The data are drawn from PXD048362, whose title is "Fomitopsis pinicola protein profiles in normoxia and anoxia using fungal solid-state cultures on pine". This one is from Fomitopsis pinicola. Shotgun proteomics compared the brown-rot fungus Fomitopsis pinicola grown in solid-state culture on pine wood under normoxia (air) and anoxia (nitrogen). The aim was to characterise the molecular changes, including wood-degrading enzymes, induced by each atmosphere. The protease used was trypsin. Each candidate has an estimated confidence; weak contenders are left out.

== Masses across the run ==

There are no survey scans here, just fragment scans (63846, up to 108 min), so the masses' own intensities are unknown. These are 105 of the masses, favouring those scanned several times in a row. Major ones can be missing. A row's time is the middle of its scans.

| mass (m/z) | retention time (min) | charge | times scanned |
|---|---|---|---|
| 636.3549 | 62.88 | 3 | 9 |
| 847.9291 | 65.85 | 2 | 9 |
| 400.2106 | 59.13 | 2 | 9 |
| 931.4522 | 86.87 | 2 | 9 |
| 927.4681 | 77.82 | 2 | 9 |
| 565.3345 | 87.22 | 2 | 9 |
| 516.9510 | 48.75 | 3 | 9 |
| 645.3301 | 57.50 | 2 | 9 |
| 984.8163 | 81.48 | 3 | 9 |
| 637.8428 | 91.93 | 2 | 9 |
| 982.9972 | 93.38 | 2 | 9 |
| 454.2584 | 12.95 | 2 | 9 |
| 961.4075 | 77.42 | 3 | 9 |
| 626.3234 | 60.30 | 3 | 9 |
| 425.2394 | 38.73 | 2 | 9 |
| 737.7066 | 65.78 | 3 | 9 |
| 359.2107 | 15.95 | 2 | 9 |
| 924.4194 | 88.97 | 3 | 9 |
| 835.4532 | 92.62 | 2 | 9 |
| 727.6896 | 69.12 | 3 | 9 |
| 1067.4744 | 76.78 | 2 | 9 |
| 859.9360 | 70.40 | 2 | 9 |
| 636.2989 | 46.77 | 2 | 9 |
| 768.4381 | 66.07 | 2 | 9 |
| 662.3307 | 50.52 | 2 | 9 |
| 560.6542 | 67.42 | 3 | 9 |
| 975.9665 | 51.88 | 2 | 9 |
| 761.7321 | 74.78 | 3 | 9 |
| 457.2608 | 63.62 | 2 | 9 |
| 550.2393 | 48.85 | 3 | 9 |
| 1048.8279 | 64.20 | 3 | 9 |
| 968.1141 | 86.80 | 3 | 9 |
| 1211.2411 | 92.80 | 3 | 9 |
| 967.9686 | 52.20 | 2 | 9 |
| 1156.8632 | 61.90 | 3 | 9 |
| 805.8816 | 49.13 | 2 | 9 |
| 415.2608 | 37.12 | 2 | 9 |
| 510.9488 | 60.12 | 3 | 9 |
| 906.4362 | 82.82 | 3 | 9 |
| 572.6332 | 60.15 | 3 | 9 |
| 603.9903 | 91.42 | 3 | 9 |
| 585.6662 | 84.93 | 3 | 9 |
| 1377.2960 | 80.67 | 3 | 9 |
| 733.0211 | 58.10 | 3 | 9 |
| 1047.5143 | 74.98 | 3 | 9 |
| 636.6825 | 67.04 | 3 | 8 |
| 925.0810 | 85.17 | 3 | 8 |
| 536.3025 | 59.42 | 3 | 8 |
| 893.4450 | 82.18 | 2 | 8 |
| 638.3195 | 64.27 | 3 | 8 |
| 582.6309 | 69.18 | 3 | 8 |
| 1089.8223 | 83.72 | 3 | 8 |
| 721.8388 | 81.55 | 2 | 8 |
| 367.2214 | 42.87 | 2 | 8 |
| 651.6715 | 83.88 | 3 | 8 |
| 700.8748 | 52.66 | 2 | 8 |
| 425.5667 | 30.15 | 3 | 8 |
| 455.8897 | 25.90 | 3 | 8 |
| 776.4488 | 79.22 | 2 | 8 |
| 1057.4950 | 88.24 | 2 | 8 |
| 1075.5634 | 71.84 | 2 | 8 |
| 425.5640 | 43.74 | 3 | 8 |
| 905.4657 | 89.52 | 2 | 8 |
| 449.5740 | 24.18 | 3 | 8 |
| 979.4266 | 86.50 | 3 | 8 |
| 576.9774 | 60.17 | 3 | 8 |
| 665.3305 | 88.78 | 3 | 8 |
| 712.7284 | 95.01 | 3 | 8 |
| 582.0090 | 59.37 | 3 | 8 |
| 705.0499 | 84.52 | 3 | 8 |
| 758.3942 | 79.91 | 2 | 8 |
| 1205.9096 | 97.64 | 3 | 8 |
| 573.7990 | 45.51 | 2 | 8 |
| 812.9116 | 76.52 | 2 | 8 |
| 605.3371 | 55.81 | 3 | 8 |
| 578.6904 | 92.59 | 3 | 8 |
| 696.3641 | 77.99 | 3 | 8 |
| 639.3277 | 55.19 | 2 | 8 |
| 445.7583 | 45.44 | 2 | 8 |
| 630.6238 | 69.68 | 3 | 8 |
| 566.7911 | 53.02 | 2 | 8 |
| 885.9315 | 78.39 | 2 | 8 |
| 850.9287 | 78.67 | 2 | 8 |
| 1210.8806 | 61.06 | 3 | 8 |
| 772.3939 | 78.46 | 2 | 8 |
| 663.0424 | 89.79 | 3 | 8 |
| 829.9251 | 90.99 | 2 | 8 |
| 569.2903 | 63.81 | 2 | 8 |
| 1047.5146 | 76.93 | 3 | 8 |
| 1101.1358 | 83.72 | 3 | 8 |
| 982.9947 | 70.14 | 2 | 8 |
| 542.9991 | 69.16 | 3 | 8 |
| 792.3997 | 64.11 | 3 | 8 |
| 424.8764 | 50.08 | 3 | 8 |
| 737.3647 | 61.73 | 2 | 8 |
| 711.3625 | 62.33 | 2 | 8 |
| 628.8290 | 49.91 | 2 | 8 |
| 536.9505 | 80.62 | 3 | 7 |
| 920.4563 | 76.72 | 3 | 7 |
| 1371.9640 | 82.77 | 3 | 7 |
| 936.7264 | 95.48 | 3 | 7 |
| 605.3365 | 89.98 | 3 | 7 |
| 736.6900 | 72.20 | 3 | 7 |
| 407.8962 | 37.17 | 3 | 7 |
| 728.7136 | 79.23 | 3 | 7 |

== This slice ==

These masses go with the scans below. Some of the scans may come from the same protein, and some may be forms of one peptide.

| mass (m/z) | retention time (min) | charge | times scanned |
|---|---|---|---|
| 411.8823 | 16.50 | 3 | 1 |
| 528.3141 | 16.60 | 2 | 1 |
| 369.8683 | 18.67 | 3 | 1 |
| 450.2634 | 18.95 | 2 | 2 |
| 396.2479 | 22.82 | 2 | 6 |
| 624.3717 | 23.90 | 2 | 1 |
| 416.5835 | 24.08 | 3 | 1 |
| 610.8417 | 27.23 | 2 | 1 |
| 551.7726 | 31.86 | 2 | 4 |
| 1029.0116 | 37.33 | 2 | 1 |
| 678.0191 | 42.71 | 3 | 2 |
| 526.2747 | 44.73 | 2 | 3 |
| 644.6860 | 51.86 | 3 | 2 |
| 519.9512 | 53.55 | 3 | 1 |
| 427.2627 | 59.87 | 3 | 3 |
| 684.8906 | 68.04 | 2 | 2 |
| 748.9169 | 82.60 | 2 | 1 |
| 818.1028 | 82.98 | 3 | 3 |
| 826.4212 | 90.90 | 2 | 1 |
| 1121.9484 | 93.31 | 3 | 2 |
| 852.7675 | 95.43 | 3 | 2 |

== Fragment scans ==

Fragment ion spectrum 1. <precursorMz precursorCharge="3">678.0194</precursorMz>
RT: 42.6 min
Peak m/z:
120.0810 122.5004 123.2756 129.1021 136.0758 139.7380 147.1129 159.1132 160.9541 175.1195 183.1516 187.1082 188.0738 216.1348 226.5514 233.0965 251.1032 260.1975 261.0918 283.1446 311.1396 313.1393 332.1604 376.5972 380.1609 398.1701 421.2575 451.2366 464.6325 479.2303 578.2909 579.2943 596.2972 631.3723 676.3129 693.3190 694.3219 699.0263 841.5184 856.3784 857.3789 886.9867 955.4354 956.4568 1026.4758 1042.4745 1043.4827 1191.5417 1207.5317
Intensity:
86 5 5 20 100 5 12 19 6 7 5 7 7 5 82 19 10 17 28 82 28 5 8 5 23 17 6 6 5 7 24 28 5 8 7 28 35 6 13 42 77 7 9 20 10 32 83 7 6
Explained peaks:
147.1129  y1 +K
260.1975  y2 +I
631.3723  y5 +KQD
841.5184  y7 +PI
421.2575  y7++
261.0918  b2 +ME
1191.5417  b10
129.1021  y1-H2O
233.0965  a2
332.1604  a3
120.0810  imm F
Top hit: MEVSKEEPFNPIKQDIK
Reliability: 90%
From: Inorganic pyrophosphatase (FOMPIDRAFT_90256, S8FTS9, Fomitopsis schrenkii)
Probable co-eluting peptide: FYSVYDTTNSR, charge 2, m/z 676.81; its peaks: y1 175.1195, b2 311.1396, b3 398.1701, y5 578.2909, y6 693.3190, y7 856.3784

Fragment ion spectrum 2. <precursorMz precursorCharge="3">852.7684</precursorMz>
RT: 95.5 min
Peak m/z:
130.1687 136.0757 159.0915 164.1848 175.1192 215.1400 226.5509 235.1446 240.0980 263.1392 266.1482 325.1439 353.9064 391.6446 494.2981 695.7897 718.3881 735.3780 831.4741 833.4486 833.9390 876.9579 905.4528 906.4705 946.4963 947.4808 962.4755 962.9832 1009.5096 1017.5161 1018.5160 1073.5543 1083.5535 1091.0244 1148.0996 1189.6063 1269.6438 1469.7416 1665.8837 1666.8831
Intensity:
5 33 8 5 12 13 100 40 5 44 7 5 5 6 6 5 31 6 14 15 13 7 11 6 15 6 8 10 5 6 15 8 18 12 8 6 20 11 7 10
Explained peaks:
175.1192  y1 +R
718.3881  y6
831.4741  y7 +I
946.4963  y8 +D
1083.5535  y9 +H
1269.6438  y10 +W
1469.7416  y12 +SI
735.3780  y12++
1665.8837  y14 +PV
833.4486  y14++
876.9579  y15++ +S
905.4528  y16++ +G
962.4755  y17++ +N
1091.0244  y19++ +EQ
263.1392  b2 +VY
1017.5161  y18-H2O++
235.1446  a2
136.0757  imm Y
159.0915  imm W
962.9832  y17++ isotope
1666.8831  y14 isotope
Top hit: VYIEQNGSPVSIWHDIPLFADR
Reliability: 99%
From: Inorganic pyrophosphatase (FOMPIDRAFT_90256, S8FTS9, Fomitopsis schrenkii)

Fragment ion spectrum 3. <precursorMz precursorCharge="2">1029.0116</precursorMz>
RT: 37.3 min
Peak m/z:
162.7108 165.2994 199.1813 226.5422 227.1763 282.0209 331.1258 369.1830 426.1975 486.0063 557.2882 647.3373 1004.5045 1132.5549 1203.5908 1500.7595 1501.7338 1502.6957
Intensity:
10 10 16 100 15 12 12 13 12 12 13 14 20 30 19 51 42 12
Explained peaks:
647.3373  y7
1004.5045  y12
1132.5549  y14 +GA
1203.5908  y15 +A
227.1763  b2 +LI
557.2882  b5 +DSQ
199.1813  a2
331.1258  internal DSQ
426.1975  internal QPEA
Top hit: LIDSQPEAAGAASGAAGTDGAVK
Reliability: 90%
From: Rab-type small GTP-binding protein (FOMPIDRAFT_1024774, S8F8R3, Fomitopsis schrenkii)

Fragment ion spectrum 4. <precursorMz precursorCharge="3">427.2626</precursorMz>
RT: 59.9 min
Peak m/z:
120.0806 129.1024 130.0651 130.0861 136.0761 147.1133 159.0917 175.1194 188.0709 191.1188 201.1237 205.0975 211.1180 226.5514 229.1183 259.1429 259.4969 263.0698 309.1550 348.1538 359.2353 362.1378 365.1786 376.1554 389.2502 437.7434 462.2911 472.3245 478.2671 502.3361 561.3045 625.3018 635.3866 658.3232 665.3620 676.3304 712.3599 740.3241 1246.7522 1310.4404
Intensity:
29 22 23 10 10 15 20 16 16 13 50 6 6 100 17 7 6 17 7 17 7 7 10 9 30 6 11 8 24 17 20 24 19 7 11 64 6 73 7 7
Explained peaks:
175.1194  y1 +R
389.2502  y3 +LT
502.3361  y4 +L
462.2911  y8++
229.1183  b2 +DI
665.3620  b6
259.1429  y2-NH3
201.1237  a2
309.1550  internal PPN
Top hit: DIKPPNILLTR
Reliability: 99%
From: mitogen-activated protein kinase kinase (FOMPIDRAFT_1024909, S8DXH5, Fomitopsis schrenkii)

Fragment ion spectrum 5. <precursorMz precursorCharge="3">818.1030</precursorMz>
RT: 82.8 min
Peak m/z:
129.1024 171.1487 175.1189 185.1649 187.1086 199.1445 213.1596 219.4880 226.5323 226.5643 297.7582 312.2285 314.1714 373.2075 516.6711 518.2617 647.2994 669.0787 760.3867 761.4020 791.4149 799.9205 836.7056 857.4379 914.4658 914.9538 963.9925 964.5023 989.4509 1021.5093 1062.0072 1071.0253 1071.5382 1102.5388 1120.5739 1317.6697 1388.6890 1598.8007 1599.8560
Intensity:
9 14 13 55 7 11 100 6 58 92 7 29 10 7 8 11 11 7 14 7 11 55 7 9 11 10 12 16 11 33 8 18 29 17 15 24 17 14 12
Explained peaks:
175.1189  y1 +R
518.2617  y4 +DVE
647.2994  y5 +E
760.3867  y6 +I
989.4509  y8 +ND
1102.5388  y9 +L
1317.6697  y11 +SK
1388.6890  y12 +A
799.9205  y14++ +PL
857.4379  y15++ +D
914.4658  y16++ +N
963.9925  y17++ +V
1021.5093  y18++ +D
1071.0253  y19++ +V
1120.5739  y20++ +V
213.1596  b2 +VL
312.2285  b3 +V
791.4149  y14-NH3++
185.1649  a2
171.1487  internal VV-CO
199.1445  internal VV
314.1714  internal VVD
964.5023  y17++ isotope
Top hit: VLVVDVNDPLASKLNDIEDVER
Reliability: 99%
From: Inorganic pyrophosphatase (FOMPIDRAFT_90256, S8FTS9, Fomitopsis schrenkii)

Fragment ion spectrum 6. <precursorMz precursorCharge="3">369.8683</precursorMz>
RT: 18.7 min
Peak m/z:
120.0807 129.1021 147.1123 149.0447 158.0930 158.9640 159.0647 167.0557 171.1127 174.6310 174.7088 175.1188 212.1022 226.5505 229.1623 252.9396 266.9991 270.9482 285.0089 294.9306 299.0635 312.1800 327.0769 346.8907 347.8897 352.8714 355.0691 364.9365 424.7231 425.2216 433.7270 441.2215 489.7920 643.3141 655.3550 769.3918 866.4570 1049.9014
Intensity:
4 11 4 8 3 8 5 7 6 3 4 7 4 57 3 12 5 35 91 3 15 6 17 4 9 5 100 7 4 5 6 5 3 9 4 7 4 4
Explained peaks:
175.1188  y1 +R
312.1800  y2 +H
441.2215  y3 +E
655.3550  y5 +TL
769.3918  y6 +N
866.4570  y7 +P
433.7270  y7++
171.1127  b2 +IG
158.0930  y1-NH3
424.7231  y7-H2O++
425.2216  y7-NH3++
Top hit: IGAPNTLEHR
Reliability: 90%
From: Inorganic pyrophosphatase (FOMPIDRAFT_90256, S8FTS9, Fomitopsis schrenkii)

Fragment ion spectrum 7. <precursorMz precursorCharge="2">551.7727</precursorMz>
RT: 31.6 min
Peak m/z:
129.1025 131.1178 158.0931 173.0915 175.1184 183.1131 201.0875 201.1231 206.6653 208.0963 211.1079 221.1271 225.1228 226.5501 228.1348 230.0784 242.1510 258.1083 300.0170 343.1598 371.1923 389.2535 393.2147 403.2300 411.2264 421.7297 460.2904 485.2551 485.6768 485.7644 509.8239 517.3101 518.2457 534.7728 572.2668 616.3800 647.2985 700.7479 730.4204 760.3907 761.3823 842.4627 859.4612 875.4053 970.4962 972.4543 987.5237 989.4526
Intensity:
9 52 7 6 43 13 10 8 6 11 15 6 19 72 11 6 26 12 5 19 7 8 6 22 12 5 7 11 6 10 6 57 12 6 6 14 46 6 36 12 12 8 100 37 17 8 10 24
Relative to scan 5, this peptide measures about 1349.76 Da lighter. Recurring here: scan 5's y1, y5, y6 and y8.
Explained peaks:
175.1184  y1 +R
403.2300  y3 +VE
647.2985  y5 +ED
760.3907  y6 +I
875.4053  y7 +D
989.4526  y8 +N
228.1348  b2 +LN
343.1598  b3 +D
158.0931  y1-NH3
211.1079  b2-NH3
Top hit: LNDIEDVER
Reliability: 99%
From: Inorganic pyrophosphatase (FOMPIDRAFT_90256, S8FTS9, Fomitopsis schrenkii)

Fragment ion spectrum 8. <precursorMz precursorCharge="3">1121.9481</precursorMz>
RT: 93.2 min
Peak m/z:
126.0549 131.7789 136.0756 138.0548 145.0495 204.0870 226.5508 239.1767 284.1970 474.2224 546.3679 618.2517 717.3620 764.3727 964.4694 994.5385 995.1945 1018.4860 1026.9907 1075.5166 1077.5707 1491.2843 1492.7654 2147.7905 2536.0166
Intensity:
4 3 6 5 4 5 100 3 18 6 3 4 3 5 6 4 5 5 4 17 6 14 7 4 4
Explained peaks:
764.3727  y7
1077.5707  y10 +LSL
1491.2843  y30++
284.1970  b3 +IGI
994.5385  b11
Top hit: IGIVPQGGNTGLVGGSVPVKDELVLSLGSMNSVR(+14.02)
Reliability: 35%
Also possible: anything else [65%]
From: FAD-binding PCMH-type domain-containing protein (FOMPIDRAFT_1021929, S8FSP5, Fomitopsis schrenkii), if the peptide is right

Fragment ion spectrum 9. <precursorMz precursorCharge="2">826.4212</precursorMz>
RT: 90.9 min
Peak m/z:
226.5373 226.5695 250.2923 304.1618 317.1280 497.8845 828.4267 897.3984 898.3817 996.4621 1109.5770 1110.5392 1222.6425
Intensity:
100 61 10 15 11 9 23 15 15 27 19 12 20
Explained peaks:
304.1618  y2 +ER
897.3984  y7
996.4621  y8 +V
1222.6425  y10 +LL
317.1280  b4
Top hit: GAMGILLVYDVTDER
Reliability: 90%
From: Rab-type small GTP-binding protein (FOMPIDRAFT_1024774, S8F8R3, Fomitopsis schrenkii)

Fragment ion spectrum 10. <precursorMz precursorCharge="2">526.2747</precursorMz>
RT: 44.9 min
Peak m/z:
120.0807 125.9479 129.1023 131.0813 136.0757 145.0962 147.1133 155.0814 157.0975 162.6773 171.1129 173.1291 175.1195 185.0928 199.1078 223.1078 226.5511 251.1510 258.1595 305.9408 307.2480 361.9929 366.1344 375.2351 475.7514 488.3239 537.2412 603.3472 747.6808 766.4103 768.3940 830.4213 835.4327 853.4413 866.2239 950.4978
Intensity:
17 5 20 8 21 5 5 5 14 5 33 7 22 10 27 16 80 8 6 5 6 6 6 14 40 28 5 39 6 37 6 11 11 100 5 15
Explained peaks:
175.1195  y1 +R
375.2351  y3 +SI
488.3239  y4 +L
603.3472  y5 +D
766.4103  y6 +Y
853.4413  y7 +S
950.4978  y8 +P
475.7514  y8++
199.1078  b2 +TP
835.4327  y7-H2O
171.1129  a2
157.0975  internal PS-CO
185.0928  internal PS
136.0757  imm Y
Top hit: TPSYDLSIR
Reliability: 99%
From: Inorganic pyrophosphatase (FOMPIDRAFT_90256, S8FTS9, Fomitopsis schrenkii)

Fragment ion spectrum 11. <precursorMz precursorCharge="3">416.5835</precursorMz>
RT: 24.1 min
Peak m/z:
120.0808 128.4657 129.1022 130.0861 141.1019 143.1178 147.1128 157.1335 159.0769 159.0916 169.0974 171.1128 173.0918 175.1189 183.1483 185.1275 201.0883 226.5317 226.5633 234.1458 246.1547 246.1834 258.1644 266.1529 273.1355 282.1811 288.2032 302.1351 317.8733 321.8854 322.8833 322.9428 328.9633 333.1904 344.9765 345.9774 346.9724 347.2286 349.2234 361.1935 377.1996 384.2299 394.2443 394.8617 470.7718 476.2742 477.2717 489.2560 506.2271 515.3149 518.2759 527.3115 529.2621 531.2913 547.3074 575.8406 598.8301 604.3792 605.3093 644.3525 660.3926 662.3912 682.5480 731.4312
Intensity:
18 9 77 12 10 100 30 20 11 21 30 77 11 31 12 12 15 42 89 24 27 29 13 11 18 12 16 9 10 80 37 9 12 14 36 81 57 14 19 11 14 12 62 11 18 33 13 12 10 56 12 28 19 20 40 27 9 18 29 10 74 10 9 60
Explained peaks:
147.1128  y1 +K
234.1458  y2 +S
347.2286  y3 +I
515.3149  y5 +PA
258.1644  y5++
644.3525  y6 +E
394.2443  b4
246.1547  b5++ +P
604.3792  b6 +I
129.1022  y1-H2O
130.0861  y1-NH3
Top hit: KPPAPIEPAISK
Reliability: 90%
From: Inorganic pyrophosphatase (FOMPIDRAFT_90256, S8FTS9, Fomitopsis schrenkii)

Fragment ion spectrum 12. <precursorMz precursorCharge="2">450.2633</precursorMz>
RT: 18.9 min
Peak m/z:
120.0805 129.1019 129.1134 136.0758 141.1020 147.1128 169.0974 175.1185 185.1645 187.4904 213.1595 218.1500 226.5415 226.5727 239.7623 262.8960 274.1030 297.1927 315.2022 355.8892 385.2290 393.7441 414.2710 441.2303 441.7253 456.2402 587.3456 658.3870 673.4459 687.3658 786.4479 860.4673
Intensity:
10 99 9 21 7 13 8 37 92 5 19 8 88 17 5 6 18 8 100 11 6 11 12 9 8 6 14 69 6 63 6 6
Explained peaks:
147.1128  y1 +K
218.1500  y2 +A
315.2022  y3 +P
414.2710  y4 +V
687.3658  y7 +SGE
213.1595  b2 +LV
129.1019  y1-H2O
297.1927  y3-H2O
185.1645  a2
274.1030  internal SGE
Top hit: LVSGEVPAK
Reliability: 99%
From: Inorganic pyrophosphatase (FOMPIDRAFT_90256, S8FTS9, Fomitopsis schrenkii)

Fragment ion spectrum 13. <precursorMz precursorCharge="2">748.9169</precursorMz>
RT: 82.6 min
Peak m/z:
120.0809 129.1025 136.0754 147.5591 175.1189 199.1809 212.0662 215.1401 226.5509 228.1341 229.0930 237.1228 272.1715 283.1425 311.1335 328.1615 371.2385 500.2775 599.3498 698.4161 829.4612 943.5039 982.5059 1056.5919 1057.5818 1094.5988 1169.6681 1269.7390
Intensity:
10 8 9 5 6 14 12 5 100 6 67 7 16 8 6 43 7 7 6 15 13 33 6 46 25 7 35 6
Explained peaks:
175.1189  y1 +R
272.1715  y2 +P
371.2385  y3 +V
500.2775  y4 +E
599.3498  y5 +V
698.4161  y6 +V
829.4612  y7 +M
943.5039  y8 +N
1056.5919  y9 +L
1169.6681  y10 +I
229.0930  b2 +NN
328.1615  b3 +V
212.0662  b2-NH3
311.1335  b3-NH3
228.1341  internal LN
Top hit: NNVILNMVVEVPR
Reliability: 99%
From: Inorganic pyrophosphatase (FOMPIDRAFT_90256, S8FTS9, Fomitopsis schrenkii)

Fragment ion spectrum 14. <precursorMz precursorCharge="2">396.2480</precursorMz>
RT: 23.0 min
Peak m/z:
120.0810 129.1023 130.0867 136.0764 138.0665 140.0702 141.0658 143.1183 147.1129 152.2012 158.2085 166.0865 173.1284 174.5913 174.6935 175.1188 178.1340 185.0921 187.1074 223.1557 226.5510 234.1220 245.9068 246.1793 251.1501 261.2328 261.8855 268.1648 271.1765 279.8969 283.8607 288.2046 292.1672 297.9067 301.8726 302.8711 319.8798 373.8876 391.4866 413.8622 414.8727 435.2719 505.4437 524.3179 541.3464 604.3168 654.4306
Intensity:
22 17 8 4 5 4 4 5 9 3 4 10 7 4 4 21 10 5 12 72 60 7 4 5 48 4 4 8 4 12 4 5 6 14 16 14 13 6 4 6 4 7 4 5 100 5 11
Explained peaks:
175.1188  y1 +R
541.3464  y5
271.1765  y5++
654.4306  y6 +L
251.1501  b2 +HL
524.3179  y5-NH3
223.1557  a2
268.1648  internal LPG
Top hit: HLPGLVR
Reliability: 65%
Also possible: anything else [35%]
From: Inorganic pyrophosphatase (FOMPIDRAFT_90256, S8FTS9, Fomitopsis schrenkii), if the peptide is right

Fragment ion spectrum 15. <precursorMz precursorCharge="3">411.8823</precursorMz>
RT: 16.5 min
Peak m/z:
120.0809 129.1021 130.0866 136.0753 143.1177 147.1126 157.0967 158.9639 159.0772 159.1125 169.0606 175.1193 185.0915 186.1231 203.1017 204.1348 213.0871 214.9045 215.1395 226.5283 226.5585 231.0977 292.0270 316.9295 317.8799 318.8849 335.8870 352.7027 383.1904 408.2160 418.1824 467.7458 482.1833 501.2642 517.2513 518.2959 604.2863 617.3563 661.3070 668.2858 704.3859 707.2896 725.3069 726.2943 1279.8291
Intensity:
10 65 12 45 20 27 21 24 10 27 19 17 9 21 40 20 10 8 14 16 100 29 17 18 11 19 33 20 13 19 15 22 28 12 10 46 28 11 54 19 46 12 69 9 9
Explained peaks:
147.1126  y1 +K
204.1348  y2 +G
518.2959  y5 +GKE
617.3563  y6 +V
704.3859  y7 +S
352.7027  y7++
467.7458  y9++ +TE
129.1021  y1-H2O
130.0866  y1-NH3
186.1231  y2-H2O
501.2642  y5-NH3
408.2160  y8-H2O++
169.0606  b2-H2O
383.1904  b4-H2O
159.0772  a2
Top hit: EGLTESVGKEGK
Reliability: 99%
From: FAD-binding PCMH-type domain-containing protein (FOMPIDRAFT_1021929, S8FSP5, Fomitopsis schrenkii)

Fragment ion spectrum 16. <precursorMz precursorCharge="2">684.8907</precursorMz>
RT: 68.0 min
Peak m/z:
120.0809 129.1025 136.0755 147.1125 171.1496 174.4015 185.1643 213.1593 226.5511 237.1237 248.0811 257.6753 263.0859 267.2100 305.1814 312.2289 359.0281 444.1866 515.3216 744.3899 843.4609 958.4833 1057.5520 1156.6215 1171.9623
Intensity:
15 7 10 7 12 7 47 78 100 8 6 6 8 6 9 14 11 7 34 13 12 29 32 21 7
Explained peaks:
147.1125  y1 +K
305.1814  y3 +AS
515.3216  y5 +PL
744.3899  y7 +ND
843.4609  y8 +V
958.4833  y9 +D
1057.5520  y10 +V
1156.6215  y11 +V
213.1593  b2 +VL
312.2289  b3 +V
129.1025  y1-H2O
185.1643  a2
Top hit: VLVVDVNDPLASK
Reliability: 99%
From: Inorganic pyrophosphatase (FOMPIDRAFT_90256, S8FTS9, Fomitopsis schrenkii)

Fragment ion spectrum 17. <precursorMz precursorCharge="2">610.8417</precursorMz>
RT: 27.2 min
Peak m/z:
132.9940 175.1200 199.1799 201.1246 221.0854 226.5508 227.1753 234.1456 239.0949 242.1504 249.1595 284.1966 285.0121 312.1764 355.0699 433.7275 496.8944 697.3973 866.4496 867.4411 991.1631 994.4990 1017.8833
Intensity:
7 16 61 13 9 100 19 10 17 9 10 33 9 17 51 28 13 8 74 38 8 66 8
Relative to scan 6, the neutral mass is about 113.09 Da heavier. Shared peaks include that scan's y1, y2, y7 and y7++. Moved by the same mass: scan 6's b2 to 284.1966 (b3 here).
Explained peaks:
175.1200  y1 +R
312.1764  y2 +H
866.4496  y7
433.7275  y7++
994.4990  y9 +GA
227.1753  b2 +LI
284.1966  b3 +G
199.1799  a2
242.1504  internal IGA
Top hit: LIGAPNTLEHR
Reliability: 99%
From: Inorganic pyrophosphatase (FOMPIDRAFT_90256, S8FTS9, Fomitopsis schrenkii)

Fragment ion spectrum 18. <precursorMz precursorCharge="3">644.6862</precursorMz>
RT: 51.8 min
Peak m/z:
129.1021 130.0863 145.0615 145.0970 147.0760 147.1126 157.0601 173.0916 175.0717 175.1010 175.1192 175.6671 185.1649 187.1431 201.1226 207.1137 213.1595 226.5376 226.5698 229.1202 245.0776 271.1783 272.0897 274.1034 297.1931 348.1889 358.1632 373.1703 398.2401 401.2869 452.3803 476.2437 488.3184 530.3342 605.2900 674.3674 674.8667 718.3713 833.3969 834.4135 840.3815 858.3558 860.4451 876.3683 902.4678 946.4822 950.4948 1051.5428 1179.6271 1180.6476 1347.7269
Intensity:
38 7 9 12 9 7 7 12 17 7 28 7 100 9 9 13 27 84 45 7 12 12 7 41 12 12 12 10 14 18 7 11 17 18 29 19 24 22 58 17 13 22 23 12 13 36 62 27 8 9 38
Compared with scan 10, this peptide measures about 880.50 Da heavier. Recurring here: that scan's y1, y4 and y8.
Explained peaks:
175.1192  y1 +R
488.3184  y4 +LSI
950.4948  y8
1051.5428  y9 +T
1179.6271  y10 +K
1347.7269  y12 +PA
674.3674  y12++
860.4451  y16++
213.1595  b2 +LV
271.1783  y2-NH3
185.1649  a2
274.1034  internal SGE
297.1931  internal PAK
373.1703  internal VSGE
398.2401  internal PAKT
674.8667  y12++ isotope
Top hit: LVSGEVPAKTPSYDLSIR
Reliability: 90%
From: Inorganic pyrophosphatase (FOMPIDRAFT_90256, S8FTS9, Fomitopsis schrenkii)

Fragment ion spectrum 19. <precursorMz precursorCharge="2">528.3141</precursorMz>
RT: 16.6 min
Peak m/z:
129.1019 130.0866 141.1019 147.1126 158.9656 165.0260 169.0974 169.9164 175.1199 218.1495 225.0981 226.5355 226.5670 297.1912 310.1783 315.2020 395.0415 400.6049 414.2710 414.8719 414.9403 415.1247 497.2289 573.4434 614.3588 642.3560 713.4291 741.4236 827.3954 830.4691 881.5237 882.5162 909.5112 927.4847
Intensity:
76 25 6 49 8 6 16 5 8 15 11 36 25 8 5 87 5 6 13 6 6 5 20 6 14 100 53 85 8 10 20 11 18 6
Against scan 12, the neutral mass is about 156.10 Da heavier. Shared peaks include that scan's y1, y2, y3 and y4.
Explained peaks:
147.1126  y1 +K
218.1495  y2 +A
315.2020  y3 +P
414.2710  y4 +V
642.3560  b6
741.4236  b7 +V
909.5112  b9 +PA
129.1019  y1-H2O
130.0866  y1-NH3
297.1912  y3-H2O
614.3588  a6
713.4291  a7
881.5237  a9
141.1019  internal PA-CO
169.0974  internal PA
Top hit: RLVSGEVPAK
Reliability: 85%
Also possible: anything else [15%]
From: Inorganic pyrophosphatase (FOMPIDRAFT_90256, S8FTS9, Fomitopsis schrenkii)

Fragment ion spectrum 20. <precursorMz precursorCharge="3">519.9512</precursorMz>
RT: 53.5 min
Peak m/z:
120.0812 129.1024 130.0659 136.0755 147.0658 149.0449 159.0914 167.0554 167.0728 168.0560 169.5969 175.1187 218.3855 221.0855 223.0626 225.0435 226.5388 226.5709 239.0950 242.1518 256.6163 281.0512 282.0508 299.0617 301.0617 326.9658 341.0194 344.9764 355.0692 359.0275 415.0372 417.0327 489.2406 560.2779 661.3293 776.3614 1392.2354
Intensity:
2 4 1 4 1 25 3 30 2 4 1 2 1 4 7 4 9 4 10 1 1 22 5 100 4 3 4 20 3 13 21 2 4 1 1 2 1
Explained peaks:
175.1187  y1 +R
489.2406  y4 +GQE
560.2779  y5 +A
661.3293  y6 +T
159.0914  imm W
Top hit: IKLQIWDTAGQER
Reliability: 75%
Also possible: IKLQLWDTAGQER [15%]
These differ only by I and L, which have the same mass.
From: Rab-type small GTP-binding protein (FOMPIDRAFT_1024774, S8F8R3, Fomitopsis schrenkii)

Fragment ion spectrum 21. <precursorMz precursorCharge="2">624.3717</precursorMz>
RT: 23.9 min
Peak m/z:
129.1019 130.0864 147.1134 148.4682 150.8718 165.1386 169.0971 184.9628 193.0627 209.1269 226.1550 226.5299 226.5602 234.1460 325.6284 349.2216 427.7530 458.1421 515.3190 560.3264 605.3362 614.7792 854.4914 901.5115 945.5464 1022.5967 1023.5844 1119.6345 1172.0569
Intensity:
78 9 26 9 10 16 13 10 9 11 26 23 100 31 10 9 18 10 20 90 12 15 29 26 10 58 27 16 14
The same neutral mass as scan 11, in a different charge state and at about the same time. Shared peaks include scan 11's y1, y2 and y5.
Explained peaks:
147.1134  y1 +K
234.1460  y2 +S
515.3190  y5 +PAI
854.4914  y8 +PIE
427.7530  y8++
1022.5967  y10 +PA
1119.6345  y11 +P
560.3264  y11++
226.1550  b2 +KP
901.5115  b9
129.1019  y1-H2O
130.0864  y1-NH3
209.1269  b2-NH3
169.0971  internal PA
Top hit: KPPAPIEPAISK
Reliability: 99%
From: Inorganic pyrophosphatase (FOMPIDRAFT_90256, S8FTS9, Fomitopsis schrenkii)

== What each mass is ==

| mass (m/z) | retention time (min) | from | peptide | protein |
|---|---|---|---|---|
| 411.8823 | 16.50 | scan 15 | EGLTESVGKEGK | FAD-binding PCMH-type domain-containing protein (S8FSP5) |
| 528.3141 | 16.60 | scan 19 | RLVSGEVPAK | Inorganic pyrophosphatase (S8FTS9) |
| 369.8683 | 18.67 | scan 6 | IGAPNTLEHR | Inorganic pyrophosphatase (S8FTS9) |
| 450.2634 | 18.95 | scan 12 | LVSGEVPAK | Inorganic pyrophosphatase (S8FTS9) |
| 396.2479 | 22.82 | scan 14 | HLPGLVR (uncertain) | Inorganic pyrophosphatase (S8FTS9), if the peptide is right |
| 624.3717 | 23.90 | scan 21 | KPPAPIEPAISK | Inorganic pyrophosphatase (S8FTS9) |
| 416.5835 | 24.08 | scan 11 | KPPAPIEPAISK | Inorganic pyrophosphatase (S8FTS9) |
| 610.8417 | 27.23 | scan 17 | LIGAPNTLEHR | Inorganic pyrophosphatase (S8FTS9) |
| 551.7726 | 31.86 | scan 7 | LNDIEDVER | Inorganic pyrophosphatase (S8FTS9) |
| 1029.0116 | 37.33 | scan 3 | LIDSQPEAAGAASGAAGTDGAVK | Rab-type small GTP-binding protein (S8F8R3) |
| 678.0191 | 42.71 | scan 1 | MEVSKEEPFNPIKQDIK | Inorganic pyrophosphatase (S8FTS9) |
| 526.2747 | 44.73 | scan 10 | TPSYDLSIR | Inorganic pyrophosphatase (S8FTS9) |
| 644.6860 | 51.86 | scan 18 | LVSGEVPAKTPSYDLSIR | Inorganic pyrophosphatase (S8FTS9) |
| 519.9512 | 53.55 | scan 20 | IKLQIWDTAGQER (I or L uncertain) | Rab-type small GTP-binding protein (S8F8R3) |
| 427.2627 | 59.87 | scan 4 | DIKPPNILLTR | mitogen-activated protein kinase kinase (S8DXH5) |
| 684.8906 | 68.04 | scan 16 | VLVVDVNDPLASK | Inorganic pyrophosphatase (S8FTS9) |
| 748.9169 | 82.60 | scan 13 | NNVILNMVVEVPR | Inorganic pyrophosphatase (S8FTS9) |
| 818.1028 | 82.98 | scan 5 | VLVVDVNDPLASKLNDIEDVER | Inorganic pyrophosphatase (S8FTS9) |
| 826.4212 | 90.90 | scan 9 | GAMGILLVYDVTDER | Rab-type small GTP-binding protein (S8F8R3) |
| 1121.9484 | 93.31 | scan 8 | IGIVPQGGNTGLVGGSVPVKDELVLSLGSMNSVR(+14.02) (only a guess) | FAD-binding PCMH-type domain-containing protein (S8FSP5), if the peptide is right |
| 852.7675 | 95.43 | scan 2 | VYIEQNGSPVSIWHDIPLFADR | Inorganic pyrophosphatase (S8FTS9) |

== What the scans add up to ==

- Scans 1, 2, 5, 6, 7, 10, 11, 12, 13, 16, 17, 18, 19 and 21: 13 peptides of Inorganic pyrophosphatase (FOMPIDRAFT_90256, S8FTS9, Fomitopsis schrenkii). These scans cover residues 9-54, 60-76, 158-179, 231-249 and 276-287 of its 296 residues. Scan 14 may belong here too.
- Scans 3, 9 and 20: 3 peptides of Rab-type small GTP-binding protein (FOMPIDRAFT_1024774, S8F8R3, Fomitopsis schrenkii). These scans cover residues 58-70, 81-95 and 174-196 of its 209 residues.